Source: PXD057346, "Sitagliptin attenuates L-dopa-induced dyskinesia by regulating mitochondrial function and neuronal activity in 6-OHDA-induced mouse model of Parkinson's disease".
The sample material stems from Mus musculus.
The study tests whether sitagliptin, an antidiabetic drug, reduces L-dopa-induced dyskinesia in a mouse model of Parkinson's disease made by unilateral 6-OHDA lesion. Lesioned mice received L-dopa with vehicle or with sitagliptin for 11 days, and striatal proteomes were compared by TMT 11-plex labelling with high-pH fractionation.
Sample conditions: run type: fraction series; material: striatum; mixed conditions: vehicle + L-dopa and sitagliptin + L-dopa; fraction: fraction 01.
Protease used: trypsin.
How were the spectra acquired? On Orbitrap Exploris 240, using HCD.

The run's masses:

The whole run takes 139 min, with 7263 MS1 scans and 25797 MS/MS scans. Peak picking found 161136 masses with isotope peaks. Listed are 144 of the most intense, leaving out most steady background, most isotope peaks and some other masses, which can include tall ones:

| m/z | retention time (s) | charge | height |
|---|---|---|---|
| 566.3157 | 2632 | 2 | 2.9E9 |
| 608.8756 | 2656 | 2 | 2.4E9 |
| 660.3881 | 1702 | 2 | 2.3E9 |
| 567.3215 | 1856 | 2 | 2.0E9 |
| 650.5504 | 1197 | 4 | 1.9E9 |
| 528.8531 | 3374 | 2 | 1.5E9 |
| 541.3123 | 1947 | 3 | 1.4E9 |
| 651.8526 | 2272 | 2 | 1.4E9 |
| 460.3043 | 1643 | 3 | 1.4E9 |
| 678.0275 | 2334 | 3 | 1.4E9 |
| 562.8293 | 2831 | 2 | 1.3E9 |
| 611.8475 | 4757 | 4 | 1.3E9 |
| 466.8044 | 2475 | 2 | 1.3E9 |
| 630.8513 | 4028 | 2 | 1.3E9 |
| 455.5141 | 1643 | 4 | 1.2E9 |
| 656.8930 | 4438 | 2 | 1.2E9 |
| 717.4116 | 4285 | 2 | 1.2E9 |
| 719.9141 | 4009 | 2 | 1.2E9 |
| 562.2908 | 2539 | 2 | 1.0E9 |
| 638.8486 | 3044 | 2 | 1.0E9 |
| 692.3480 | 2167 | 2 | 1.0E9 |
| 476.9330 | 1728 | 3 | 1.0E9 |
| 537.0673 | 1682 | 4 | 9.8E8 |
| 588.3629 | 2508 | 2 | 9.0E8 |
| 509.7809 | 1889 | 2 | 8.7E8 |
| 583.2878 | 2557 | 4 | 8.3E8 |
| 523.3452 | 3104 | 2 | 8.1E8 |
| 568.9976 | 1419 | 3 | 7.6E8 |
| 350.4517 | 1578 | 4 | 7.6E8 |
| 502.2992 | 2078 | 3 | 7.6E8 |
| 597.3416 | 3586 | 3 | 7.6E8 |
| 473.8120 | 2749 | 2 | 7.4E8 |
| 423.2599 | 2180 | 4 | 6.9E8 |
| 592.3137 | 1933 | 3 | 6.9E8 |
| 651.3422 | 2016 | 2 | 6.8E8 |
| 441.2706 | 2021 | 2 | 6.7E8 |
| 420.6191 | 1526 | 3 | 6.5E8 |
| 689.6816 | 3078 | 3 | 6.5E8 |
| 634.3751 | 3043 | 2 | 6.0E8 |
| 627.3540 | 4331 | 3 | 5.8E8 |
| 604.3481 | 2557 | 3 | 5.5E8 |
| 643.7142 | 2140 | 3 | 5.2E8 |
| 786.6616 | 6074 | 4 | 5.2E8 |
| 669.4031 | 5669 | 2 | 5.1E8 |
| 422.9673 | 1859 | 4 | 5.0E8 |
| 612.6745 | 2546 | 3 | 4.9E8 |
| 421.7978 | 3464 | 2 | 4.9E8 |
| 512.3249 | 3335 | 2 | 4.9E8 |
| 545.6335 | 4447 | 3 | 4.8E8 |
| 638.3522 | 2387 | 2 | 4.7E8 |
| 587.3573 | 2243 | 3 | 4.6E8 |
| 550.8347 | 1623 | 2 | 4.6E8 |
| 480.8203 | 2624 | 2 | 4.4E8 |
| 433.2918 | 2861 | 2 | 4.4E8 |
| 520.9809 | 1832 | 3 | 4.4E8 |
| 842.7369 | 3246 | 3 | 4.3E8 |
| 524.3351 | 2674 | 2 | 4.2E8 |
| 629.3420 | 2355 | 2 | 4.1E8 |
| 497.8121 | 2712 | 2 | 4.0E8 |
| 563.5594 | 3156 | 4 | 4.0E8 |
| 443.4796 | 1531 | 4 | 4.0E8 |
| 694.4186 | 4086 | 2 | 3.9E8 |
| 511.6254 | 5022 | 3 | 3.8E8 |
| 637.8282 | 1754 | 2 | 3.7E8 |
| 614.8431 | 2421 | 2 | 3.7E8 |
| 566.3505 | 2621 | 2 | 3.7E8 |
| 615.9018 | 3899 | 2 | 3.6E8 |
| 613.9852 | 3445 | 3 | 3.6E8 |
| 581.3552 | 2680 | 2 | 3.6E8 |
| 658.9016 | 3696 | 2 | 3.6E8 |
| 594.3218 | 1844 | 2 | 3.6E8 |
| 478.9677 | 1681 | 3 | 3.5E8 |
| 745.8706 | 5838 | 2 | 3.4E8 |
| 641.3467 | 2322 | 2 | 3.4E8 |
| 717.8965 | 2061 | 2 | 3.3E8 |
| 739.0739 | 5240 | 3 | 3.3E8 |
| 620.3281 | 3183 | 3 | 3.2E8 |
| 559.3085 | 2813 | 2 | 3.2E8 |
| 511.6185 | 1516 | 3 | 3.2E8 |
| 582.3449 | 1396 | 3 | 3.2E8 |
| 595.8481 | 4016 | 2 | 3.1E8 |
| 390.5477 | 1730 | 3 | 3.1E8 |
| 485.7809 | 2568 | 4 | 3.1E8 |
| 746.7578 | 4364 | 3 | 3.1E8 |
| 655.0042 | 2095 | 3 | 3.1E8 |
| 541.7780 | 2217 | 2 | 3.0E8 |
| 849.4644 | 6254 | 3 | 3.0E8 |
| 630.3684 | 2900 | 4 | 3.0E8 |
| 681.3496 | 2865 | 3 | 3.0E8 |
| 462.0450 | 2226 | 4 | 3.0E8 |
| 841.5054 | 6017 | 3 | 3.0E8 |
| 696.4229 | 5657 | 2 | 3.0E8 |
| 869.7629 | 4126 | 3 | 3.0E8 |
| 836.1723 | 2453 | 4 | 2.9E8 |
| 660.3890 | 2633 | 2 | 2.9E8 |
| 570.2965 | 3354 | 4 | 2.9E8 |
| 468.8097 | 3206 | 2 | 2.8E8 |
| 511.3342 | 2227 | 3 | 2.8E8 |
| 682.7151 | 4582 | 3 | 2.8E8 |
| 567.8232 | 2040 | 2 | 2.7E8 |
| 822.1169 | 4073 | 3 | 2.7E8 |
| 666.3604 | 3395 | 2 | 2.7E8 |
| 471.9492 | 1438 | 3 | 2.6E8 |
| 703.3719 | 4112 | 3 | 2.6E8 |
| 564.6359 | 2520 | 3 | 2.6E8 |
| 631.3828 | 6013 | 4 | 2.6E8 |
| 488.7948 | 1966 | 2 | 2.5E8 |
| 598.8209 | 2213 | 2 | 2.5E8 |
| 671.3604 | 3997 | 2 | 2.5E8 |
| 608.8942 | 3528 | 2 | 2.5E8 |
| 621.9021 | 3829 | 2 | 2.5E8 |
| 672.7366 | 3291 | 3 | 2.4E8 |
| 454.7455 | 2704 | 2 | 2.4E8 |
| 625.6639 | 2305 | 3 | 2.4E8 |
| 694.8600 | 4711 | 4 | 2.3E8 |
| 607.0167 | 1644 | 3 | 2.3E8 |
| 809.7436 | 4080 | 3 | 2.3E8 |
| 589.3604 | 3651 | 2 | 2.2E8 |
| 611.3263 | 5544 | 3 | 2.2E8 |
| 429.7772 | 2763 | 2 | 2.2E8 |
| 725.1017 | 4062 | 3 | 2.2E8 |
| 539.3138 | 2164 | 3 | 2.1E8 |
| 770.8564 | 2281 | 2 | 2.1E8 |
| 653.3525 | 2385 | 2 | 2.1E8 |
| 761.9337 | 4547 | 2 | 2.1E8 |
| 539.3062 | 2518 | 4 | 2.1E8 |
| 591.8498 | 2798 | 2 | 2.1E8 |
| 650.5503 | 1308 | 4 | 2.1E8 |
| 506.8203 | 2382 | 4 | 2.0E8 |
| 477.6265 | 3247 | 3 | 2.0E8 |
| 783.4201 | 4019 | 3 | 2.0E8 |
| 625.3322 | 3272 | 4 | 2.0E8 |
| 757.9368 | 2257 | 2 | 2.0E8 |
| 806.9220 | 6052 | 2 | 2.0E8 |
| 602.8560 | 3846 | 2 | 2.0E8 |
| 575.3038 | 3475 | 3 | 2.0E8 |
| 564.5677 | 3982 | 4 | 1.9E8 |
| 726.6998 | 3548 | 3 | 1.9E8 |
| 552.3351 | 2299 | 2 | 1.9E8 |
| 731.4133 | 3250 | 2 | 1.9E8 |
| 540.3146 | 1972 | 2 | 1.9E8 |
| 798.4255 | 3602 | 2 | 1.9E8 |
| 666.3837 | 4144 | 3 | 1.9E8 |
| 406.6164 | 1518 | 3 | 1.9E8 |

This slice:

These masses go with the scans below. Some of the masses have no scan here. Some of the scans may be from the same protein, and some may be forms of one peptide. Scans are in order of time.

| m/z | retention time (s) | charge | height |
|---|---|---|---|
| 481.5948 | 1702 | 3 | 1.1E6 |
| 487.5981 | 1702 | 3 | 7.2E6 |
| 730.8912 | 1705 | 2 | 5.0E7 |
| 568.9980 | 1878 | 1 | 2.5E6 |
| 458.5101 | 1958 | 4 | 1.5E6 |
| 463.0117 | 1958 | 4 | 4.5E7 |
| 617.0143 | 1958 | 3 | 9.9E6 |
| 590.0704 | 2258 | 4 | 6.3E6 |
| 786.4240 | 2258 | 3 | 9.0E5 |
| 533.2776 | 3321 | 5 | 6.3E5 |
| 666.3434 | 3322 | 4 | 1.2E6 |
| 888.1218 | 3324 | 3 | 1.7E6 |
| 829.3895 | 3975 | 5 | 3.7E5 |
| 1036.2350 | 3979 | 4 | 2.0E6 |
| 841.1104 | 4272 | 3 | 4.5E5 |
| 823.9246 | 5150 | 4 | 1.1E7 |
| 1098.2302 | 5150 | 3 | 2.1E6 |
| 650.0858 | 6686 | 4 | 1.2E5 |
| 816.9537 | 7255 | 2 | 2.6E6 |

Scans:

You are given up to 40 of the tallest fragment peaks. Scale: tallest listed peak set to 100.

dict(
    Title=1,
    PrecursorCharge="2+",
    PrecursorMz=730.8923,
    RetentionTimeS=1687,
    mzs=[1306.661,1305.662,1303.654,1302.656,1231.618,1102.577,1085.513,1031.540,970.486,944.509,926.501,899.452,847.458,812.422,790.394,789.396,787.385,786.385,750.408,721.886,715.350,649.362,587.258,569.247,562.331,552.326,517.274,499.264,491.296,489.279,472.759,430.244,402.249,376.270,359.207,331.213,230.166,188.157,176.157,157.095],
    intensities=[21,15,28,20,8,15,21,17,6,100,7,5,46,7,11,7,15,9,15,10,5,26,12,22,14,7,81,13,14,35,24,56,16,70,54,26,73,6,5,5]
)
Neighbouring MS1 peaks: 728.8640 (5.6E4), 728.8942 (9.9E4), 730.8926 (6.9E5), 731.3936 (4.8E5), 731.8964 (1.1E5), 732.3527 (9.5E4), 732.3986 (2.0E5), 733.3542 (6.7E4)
Peptide: [TMT6plex]-EASPPTSADK[TMT6plex]
ID confidence: 99%
Protein: Microtubule-associated protein 2 (Map2, P20357)
Annotation: tag ion 230.166 | a_1 331.213 | b_1 359.207 | y_1 376.270 | a_2 402.249 | b_2 430.244 | y_7++ 472.759 | a_3 489.279 | y_2 491.296 | b_3-H2O 499.264 | b_3 517.274 | y_3 562.331 | internal PPTSAD 569.247 | y_4 649.362 | p-H2O++ 721.886 | y_5 750.408 | b_6 812.422 | y_6 847.458 | b_7 899.452 | y_7-H2O 926.501 | y_7 944.509 | b_8 970.486 | y_8 1031.540 | b_9 1085.513 | y_9 1102.577

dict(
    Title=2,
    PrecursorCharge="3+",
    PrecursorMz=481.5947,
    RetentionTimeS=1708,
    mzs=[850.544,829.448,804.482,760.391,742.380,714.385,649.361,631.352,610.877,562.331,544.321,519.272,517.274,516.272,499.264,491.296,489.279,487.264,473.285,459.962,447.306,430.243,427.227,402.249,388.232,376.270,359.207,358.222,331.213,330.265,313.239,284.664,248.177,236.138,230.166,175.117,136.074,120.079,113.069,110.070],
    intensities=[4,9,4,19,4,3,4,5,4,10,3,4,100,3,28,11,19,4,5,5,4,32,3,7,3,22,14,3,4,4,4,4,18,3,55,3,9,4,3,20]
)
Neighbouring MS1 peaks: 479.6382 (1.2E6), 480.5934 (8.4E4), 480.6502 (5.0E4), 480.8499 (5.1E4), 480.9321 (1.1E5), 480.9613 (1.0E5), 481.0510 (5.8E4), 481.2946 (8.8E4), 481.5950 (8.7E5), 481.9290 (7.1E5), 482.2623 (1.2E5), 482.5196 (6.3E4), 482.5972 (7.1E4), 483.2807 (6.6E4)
Against scan 1, the neutral mass is about 18.01 Da lighter. Recurring here: that scan's b_1, b_2, b_3, y_1, y_2, y_3 and y_4. Moved by the same mass: that scan's y_6 to 829.448.
Peptide: [TMT6plex]-EASPPT[Dehydrated]SADK[TMT6plex]
ID confidence: 60%
Runners-up: [TMT6plex]-EASPPTS[Dehydrated]ADK[TMT6plex] (confidence 30%)
Localization is not certain.
Protein: Microtubule-associated protein 2 (Map2, P20357)
Annotation (best match): tag ion 230.166 | a_1 331.213 | b_1 359.207 | y_1 376.270 | a_2 402.249 | b_2 430.243 | y_2-H2O 473.285 | a_3 489.279 | y_2 491.296 | b_3-H2O 499.264 | b_3 517.274 | y_3-H2O 544.321 | y_3 562.331 | y_4-H2O 631.352 | y_4 649.361 | y_5-H2O 714.385 | y_6 829.448

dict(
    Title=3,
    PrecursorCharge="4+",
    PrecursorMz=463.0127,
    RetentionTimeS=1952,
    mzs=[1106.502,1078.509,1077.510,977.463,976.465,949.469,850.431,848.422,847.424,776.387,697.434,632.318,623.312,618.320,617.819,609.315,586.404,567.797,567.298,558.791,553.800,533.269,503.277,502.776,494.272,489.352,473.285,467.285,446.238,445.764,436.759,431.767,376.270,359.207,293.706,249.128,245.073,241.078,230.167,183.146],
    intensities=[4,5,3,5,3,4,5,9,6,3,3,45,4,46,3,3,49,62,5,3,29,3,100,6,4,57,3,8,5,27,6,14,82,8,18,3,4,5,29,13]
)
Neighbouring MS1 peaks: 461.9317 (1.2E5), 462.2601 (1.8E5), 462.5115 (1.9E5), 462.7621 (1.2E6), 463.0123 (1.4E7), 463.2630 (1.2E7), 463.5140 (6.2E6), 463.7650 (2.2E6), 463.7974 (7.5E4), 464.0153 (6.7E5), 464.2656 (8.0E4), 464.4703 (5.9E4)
Peptide: [TMT6plex]-ESSK[TMT6plex]DEEPLK[TMT6plex]
ID confidence: 99%
Protein: Microtubule-associated protein 2 (Map2, P20357)
Annotation: tag ion 230.167 | internal DE 245.073 | y_3++ 293.706 | b_1 359.207 | y_1 376.270 | b_4-H2O++ 436.759 | b_4++ 445.764 | b_2 446.238 | internal K[TMT6plex]D 473.285 | y_2 489.352 | b_5-H2O++ 494.272 | b_5++ 503.277 | b_3 533.269 | b_6-H2O++ 558.791 | b_6++ 567.797 | y_3 586.404 | b_7-H2O++ 623.312 | b_7++ 632.318 | y_4-H2O 697.434

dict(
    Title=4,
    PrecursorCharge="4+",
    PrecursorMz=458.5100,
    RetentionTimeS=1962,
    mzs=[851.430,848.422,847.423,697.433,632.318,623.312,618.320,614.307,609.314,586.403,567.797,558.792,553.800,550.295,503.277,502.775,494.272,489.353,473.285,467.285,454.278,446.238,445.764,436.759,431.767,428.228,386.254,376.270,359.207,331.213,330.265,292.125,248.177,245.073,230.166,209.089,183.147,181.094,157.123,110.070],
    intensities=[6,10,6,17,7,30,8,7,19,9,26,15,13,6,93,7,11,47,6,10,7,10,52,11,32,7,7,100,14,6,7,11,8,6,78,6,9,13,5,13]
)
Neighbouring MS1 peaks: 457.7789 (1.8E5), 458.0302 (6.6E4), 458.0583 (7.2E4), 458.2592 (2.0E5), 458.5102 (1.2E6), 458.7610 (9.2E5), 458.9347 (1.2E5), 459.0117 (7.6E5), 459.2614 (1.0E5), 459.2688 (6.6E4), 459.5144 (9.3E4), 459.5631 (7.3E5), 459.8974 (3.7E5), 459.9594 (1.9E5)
Peptide: unassigned

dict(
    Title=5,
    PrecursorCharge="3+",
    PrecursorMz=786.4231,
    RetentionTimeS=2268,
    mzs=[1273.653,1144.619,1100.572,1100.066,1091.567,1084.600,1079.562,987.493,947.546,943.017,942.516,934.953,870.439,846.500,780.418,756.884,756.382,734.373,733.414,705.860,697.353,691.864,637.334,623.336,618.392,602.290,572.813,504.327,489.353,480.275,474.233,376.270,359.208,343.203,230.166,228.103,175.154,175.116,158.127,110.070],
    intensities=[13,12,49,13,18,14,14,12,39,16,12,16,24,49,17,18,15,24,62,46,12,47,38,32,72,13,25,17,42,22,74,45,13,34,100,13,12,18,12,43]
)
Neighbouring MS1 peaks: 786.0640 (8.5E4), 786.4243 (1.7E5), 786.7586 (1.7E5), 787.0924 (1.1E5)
Peptide: [TMT6plex]-EDQK[TMT6plex]GQEHTIDELK[TMT6plex]
ID confidence: 99%
Protein: Microtubule-associated protein 2 (Map2, P20357)
Annotation: imm(H) 110.070 | tag ion 230.166 | b_1 359.208 | y_1 376.270 | b_2 474.233 | b_4++ 480.275 | y_2 489.353 | b_6++ 572.813 | b_3 602.290 | y_3 618.392 | b_7++ 637.334 | b_8-NH3++ 697.353 | b_8++ 705.860 | y_4 733.414 | b_9++ 756.382 | b_9++ 13C 756.884 | p-H2O+++ 780.418 | y_5 846.500 | b_11++ 870.439 | b_12++ 934.953 | y_12++ 942.516 | y_12++ 13C 943.017 | y_6 947.546 | y_7 1084.600 | b_6 1144.619 | b_7 1273.653

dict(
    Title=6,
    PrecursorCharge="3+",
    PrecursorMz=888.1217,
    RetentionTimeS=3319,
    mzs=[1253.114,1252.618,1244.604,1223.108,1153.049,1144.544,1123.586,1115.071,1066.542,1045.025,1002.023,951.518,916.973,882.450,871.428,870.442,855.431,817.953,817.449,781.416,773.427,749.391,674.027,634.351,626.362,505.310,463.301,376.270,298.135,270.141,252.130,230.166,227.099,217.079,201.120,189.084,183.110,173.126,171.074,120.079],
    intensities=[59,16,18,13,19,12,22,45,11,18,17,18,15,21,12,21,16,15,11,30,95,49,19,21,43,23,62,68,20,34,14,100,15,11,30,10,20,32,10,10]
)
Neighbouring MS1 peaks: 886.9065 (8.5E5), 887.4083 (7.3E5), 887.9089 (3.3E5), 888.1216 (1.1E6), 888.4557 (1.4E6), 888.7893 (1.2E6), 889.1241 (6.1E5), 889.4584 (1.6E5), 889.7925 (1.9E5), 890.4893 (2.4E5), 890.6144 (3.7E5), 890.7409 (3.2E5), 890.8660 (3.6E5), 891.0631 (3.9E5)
Peptide: VTSEPEAVSERREIQGLFEEK[TMT6plex]
ID confidence: 90%
Protein: Microtubule-associated protein 2 (Map2, P20357)
Annotation: imm(F) 120.079 | internal TS-H2O 171.074 | a_2 173.126 | b_2-H2O 183.110 | internal TS 189.084 | b_2 201.120 | internal SE 217.079 | internal EP 227.099 | tag ion 230.166 | b_3-H2O 270.141 | internal PEA 298.135 | y_1 376.270 | y_2 505.310 | y_3 634.351 | y_4 781.416 | y_11++ 817.449 | y_11++ 13C 817.953 | p-NH3+++ 882.450 | y_13-NH3++ 916.973 | y_6 951.518 | y_15-NH3++ 1002.023 | y_16-NH3++ 1066.542 | y_17-NH3++ 1115.071 | y_17++ 1123.586 | y_19-NH3++ 1223.108

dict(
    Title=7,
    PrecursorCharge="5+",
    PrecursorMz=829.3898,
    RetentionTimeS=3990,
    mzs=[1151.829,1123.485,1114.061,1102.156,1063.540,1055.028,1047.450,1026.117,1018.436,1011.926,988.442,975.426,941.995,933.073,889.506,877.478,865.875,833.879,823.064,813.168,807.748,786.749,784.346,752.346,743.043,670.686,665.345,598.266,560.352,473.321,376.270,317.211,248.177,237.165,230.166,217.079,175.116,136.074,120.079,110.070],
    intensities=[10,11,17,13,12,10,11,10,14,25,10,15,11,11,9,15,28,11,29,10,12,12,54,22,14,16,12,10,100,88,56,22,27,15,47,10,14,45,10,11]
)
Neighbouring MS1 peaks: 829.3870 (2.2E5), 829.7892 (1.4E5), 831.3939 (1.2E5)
Peptide: [TMT6plex]-EDM[Oxidation]TRSTELGSDYYELSDSRGSAQESLDTISPK[TMT6plex] via the M+1 peak
ID confidence: 90%
Protein: Microtubule-associated protein 2 (Map2, P20357)
Annotation: imm(Y) 136.074 | internal ES 217.079 | tag ion 230.166 | y_2++ 237.165 | y_1 376.270 | y_2 473.321 | y_3 560.352 | b_8++ 598.266 | y_10-NH3++ 665.345 | b_12++ 784.346 | b_13++ 865.875 | y_6 889.506 | b_24+++ 975.426 | b_15++ 1011.926 | b_25+++ 1018.436 | b_26+++ 1047.450 | b_28+++ 1123.485

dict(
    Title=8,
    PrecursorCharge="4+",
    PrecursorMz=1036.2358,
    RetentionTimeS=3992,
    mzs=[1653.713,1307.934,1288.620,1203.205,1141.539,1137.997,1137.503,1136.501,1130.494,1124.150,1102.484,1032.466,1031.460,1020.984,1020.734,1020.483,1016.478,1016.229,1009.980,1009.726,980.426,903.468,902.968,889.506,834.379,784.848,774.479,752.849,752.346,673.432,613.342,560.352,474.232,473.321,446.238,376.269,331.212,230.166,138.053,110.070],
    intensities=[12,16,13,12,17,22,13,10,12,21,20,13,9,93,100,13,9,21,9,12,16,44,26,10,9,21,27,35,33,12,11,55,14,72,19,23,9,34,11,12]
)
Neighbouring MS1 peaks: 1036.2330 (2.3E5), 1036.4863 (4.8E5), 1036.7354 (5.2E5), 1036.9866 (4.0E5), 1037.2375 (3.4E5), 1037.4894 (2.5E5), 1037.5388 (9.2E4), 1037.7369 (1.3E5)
Peptide: [TMT6plex]-EDM[Oxidation]TRSTELGSDYYELSDSRGSAQESLDTISPK[TMT6plex]
ID confidence: 90%
Protein: Microtubule-associated protein 2 (Map2, P20357)
Annotation: tag ion 230.166 | a_1 331.212 | y_1 376.269 | a_2 446.238 | y_2 473.321 | b_2 474.232 | y_3 560.352 | y_4 673.432 | y_5 774.479 | y_6 889.506 | y_15++ 902.968 | y_15++ 13C 903.468

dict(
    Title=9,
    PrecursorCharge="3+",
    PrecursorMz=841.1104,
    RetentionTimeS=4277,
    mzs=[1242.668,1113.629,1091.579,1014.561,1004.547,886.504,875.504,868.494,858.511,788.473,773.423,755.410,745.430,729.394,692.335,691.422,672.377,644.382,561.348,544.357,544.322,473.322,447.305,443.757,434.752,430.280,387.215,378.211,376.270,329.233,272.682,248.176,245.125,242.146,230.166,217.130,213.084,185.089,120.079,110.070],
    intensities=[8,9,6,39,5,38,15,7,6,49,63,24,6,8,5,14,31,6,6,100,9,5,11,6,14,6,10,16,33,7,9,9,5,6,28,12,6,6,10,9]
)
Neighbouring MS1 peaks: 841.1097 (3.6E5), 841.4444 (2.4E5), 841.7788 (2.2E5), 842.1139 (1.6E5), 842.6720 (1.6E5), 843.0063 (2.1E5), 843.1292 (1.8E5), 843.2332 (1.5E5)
Peptide: [TMT6plex]-VTGGQTIQVETSSESPFPAK[TMT6plex]
ID confidence: 99%
Protein: Microtubule-associated protein 2 (Map2, P20357)
Annotation: imm(F) 120.079 | internal SP 185.089 | internal PF-CO 217.130 | tag ion 230.166 | internal IQ 242.146 | internal PF 245.125 | y_3++ 272.682 | b_1 329.233 | y_1 376.270 | b_2 430.280 | y_2 447.305 | b_4 544.322 | y_3 544.357 | a_5 644.382 | b_5 672.377 | y_4 691.422 | a_6 745.430 | b_6-H2O 755.410 | b_6 773.423 | y_5 788.473 | a_7 858.511 | b_7-H2O 868.494 | y_6 875.504 | b_7 886.504 | y_7 1004.547 | b_8 1014.561 | y_8 1091.579 | b_9 1113.629 | b_10 1242.668

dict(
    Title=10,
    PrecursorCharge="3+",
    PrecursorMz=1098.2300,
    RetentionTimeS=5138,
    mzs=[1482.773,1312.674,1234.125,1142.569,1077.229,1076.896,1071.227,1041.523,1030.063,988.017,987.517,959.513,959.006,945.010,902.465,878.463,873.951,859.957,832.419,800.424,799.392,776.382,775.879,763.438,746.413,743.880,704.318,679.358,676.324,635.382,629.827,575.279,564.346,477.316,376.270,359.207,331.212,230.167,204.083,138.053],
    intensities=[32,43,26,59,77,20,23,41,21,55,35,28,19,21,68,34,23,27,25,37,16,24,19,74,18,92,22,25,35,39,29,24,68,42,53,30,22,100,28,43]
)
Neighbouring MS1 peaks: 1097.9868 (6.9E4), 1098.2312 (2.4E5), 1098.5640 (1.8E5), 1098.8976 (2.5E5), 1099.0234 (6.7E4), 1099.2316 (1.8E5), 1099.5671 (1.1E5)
Peptide: [TMT6plex]-ESEEM[Oxidation]GGK[TMT6plex]VELFGLGITYDQASTK[TMT6plex]
ID confidence: 99%
Protein: Microtubule-associated protein 2 (Map2, P20357)
Annotation: tag ion 230.167 | a_1 331.212 | b_1 359.207 | y_1 376.270 | y_2 477.316 | y_3 564.346 | b_3 575.279 | y_4 635.382 | a_4 676.324 | b_4 704.318 | y_5-NH3 746.413 | y_5 763.438 | b_10++ 775.879 | b_10++ 13C 776.382 | b_11++ 832.419 | y_6 878.463 | y_7 1041.523 | p-CH4SO+++ 1076.896 | y_8 1142.569 | y_10 1312.674 | y_12 1482.773

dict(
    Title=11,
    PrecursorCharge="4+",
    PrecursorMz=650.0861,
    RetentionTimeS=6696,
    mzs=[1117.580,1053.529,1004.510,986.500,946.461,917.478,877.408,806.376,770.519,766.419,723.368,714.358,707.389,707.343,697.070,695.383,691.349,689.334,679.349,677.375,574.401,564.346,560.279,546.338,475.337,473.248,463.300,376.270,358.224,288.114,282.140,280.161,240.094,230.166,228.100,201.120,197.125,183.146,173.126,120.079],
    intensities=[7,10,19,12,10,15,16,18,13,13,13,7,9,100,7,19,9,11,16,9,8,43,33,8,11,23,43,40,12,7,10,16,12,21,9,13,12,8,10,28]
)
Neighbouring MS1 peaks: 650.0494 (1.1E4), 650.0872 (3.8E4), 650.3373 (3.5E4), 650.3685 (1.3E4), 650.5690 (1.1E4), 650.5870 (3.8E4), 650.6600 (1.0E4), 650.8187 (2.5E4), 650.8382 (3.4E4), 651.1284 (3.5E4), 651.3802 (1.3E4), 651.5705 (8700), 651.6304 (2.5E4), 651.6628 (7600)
Peptide: [TMT6plex]-QDSFPISLEQAVTDAAMTSK[TMT6plex]
ID confidence: 99%
Protein: Microtubule-associated protein 2 (Map2, P20357)
Annotation: imm(F) 120.079 | internal IS-CO 173.126 | internal IS 201.120 | tag ion 230.166 | internal TDA 288.114 | b_1 358.224 | y_1 376.270 | y_2 463.300 | b_2 473.248 | y_3-H2O 546.338 | b_3 560.279 | y_3 564.346 | y_4-H2O 677.375 | a_4 679.349 | b_4-H2O 689.334 | y_4 695.383 | b_4 707.343 | y_5 766.419 | b_6 917.478 | b_7-H2O 986.500 | b_7 1004.510 | y_8 1053.529

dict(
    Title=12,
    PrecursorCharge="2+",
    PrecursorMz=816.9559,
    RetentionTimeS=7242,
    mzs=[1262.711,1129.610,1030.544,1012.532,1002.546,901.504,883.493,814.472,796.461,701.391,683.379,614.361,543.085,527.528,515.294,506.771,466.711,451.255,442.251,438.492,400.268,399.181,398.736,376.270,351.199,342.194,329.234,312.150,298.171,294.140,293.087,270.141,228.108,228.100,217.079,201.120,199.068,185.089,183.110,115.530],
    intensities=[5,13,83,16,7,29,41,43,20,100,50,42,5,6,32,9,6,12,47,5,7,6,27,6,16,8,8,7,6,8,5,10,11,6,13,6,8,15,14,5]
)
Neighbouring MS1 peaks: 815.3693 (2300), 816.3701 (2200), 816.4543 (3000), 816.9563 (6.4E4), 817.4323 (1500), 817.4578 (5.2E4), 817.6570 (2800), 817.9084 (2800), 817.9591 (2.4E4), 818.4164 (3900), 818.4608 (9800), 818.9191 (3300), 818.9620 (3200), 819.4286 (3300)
Peptide: [TMT6plex]-VADVSISEVTTLLG
ID confidence: 99%
Protein: Microtubule-associated protein 2 (Map2, P20357)
Annotation: internal SI-H2O 183.110 | internal SE-H2O 199.068 | internal SI 201.120 | internal SE 217.079 | b_1 329.234 | b_2 400.268 | b_3 515.294 | b_4 614.361 | b_5-H2O 683.379 | b_5 701.391 | b_6-H2O 796.461 | b_6 814.472 | b_7-H2O 883.493 | b_7 901.504 | a_8 1002.546 | b_8-H2O 1012.532 | b_8 1030.544 | b_9 1129.610

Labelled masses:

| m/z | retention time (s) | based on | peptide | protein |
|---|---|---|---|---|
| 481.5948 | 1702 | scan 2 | [TMT6plex]-EASPPT[Dehydrated]SADK[TMT6plex] (site uncertain) | Map2 |
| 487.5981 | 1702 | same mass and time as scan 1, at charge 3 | [TMT6plex]-EASPPTSADK[TMT6plex] | Map2 |
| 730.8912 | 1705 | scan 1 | [TMT6plex]-EASPPTSADK[TMT6plex] | Map2 |
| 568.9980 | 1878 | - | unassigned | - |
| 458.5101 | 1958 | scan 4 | unassigned | - |
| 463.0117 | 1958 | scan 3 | [TMT6plex]-ESSK[TMT6plex]DEEPLK[TMT6plex] | Map2 |
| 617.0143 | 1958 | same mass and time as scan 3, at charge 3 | [TMT6plex]-ESSK[TMT6plex]DEEPLK[TMT6plex] | Map2 |
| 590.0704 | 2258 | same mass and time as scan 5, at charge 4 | [TMT6plex]-EDQK[TMT6plex]GQEHTIDELK[TMT6plex] | Map2 |
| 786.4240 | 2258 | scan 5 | [TMT6plex]-EDQK[TMT6plex]GQEHTIDELK[TMT6plex] | Map2 |
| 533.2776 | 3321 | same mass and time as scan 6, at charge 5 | VTSEPEAVSERREIQGLFEEK[TMT6plex] | Map2 |
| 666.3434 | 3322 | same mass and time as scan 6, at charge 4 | VTSEPEAVSERREIQGLFEEK[TMT6plex] | Map2 |
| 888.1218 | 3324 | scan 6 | VTSEPEAVSERREIQGLFEEK[TMT6plex] | Map2 |
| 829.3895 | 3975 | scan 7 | [TMT6plex]-EDM[Oxidation]TRSTELGSDYYELSDSRGSAQESLDTISPK[TMT6plex] via the M+1 peak | Map2 |
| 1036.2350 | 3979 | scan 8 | [TMT6plex]-EDM[Oxidation]TRSTELGSDYYELSDSRGSAQESLDTISPK[TMT6plex] | Map2 |
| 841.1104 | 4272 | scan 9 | [TMT6plex]-VTGGQTIQVETSSESPFPAK[TMT6plex] | Map2 |
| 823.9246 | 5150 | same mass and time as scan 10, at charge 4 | [TMT6plex]-ESEEM[Oxidation]GGK[TMT6plex]VELFGLGITYDQASTK[TMT6plex] | Map2 |
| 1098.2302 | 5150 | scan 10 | [TMT6plex]-ESEEM[Oxidation]GGK[TMT6plex]VELFGLGITYDQASTK[TMT6plex] | Map2 |
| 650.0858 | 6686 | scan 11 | [TMT6plex]-QDSFPISLEQAVTDAAMTSK[TMT6plex] | Map2 |
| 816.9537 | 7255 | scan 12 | [TMT6plex]-VADVSISEVTTLLG | Map2 |

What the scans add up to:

- Scans 1, 2, 3, 5, 6, 7, 8, 9, 10, 11 and 12: 9 peptides of Microtubule-associated protein 2 (Map2, P20357). These scans cover residues 363-372, 378-391, 480-513, 518-538, 578-610, 776-795, 936-945 and 981-1004 of its 1828 residues.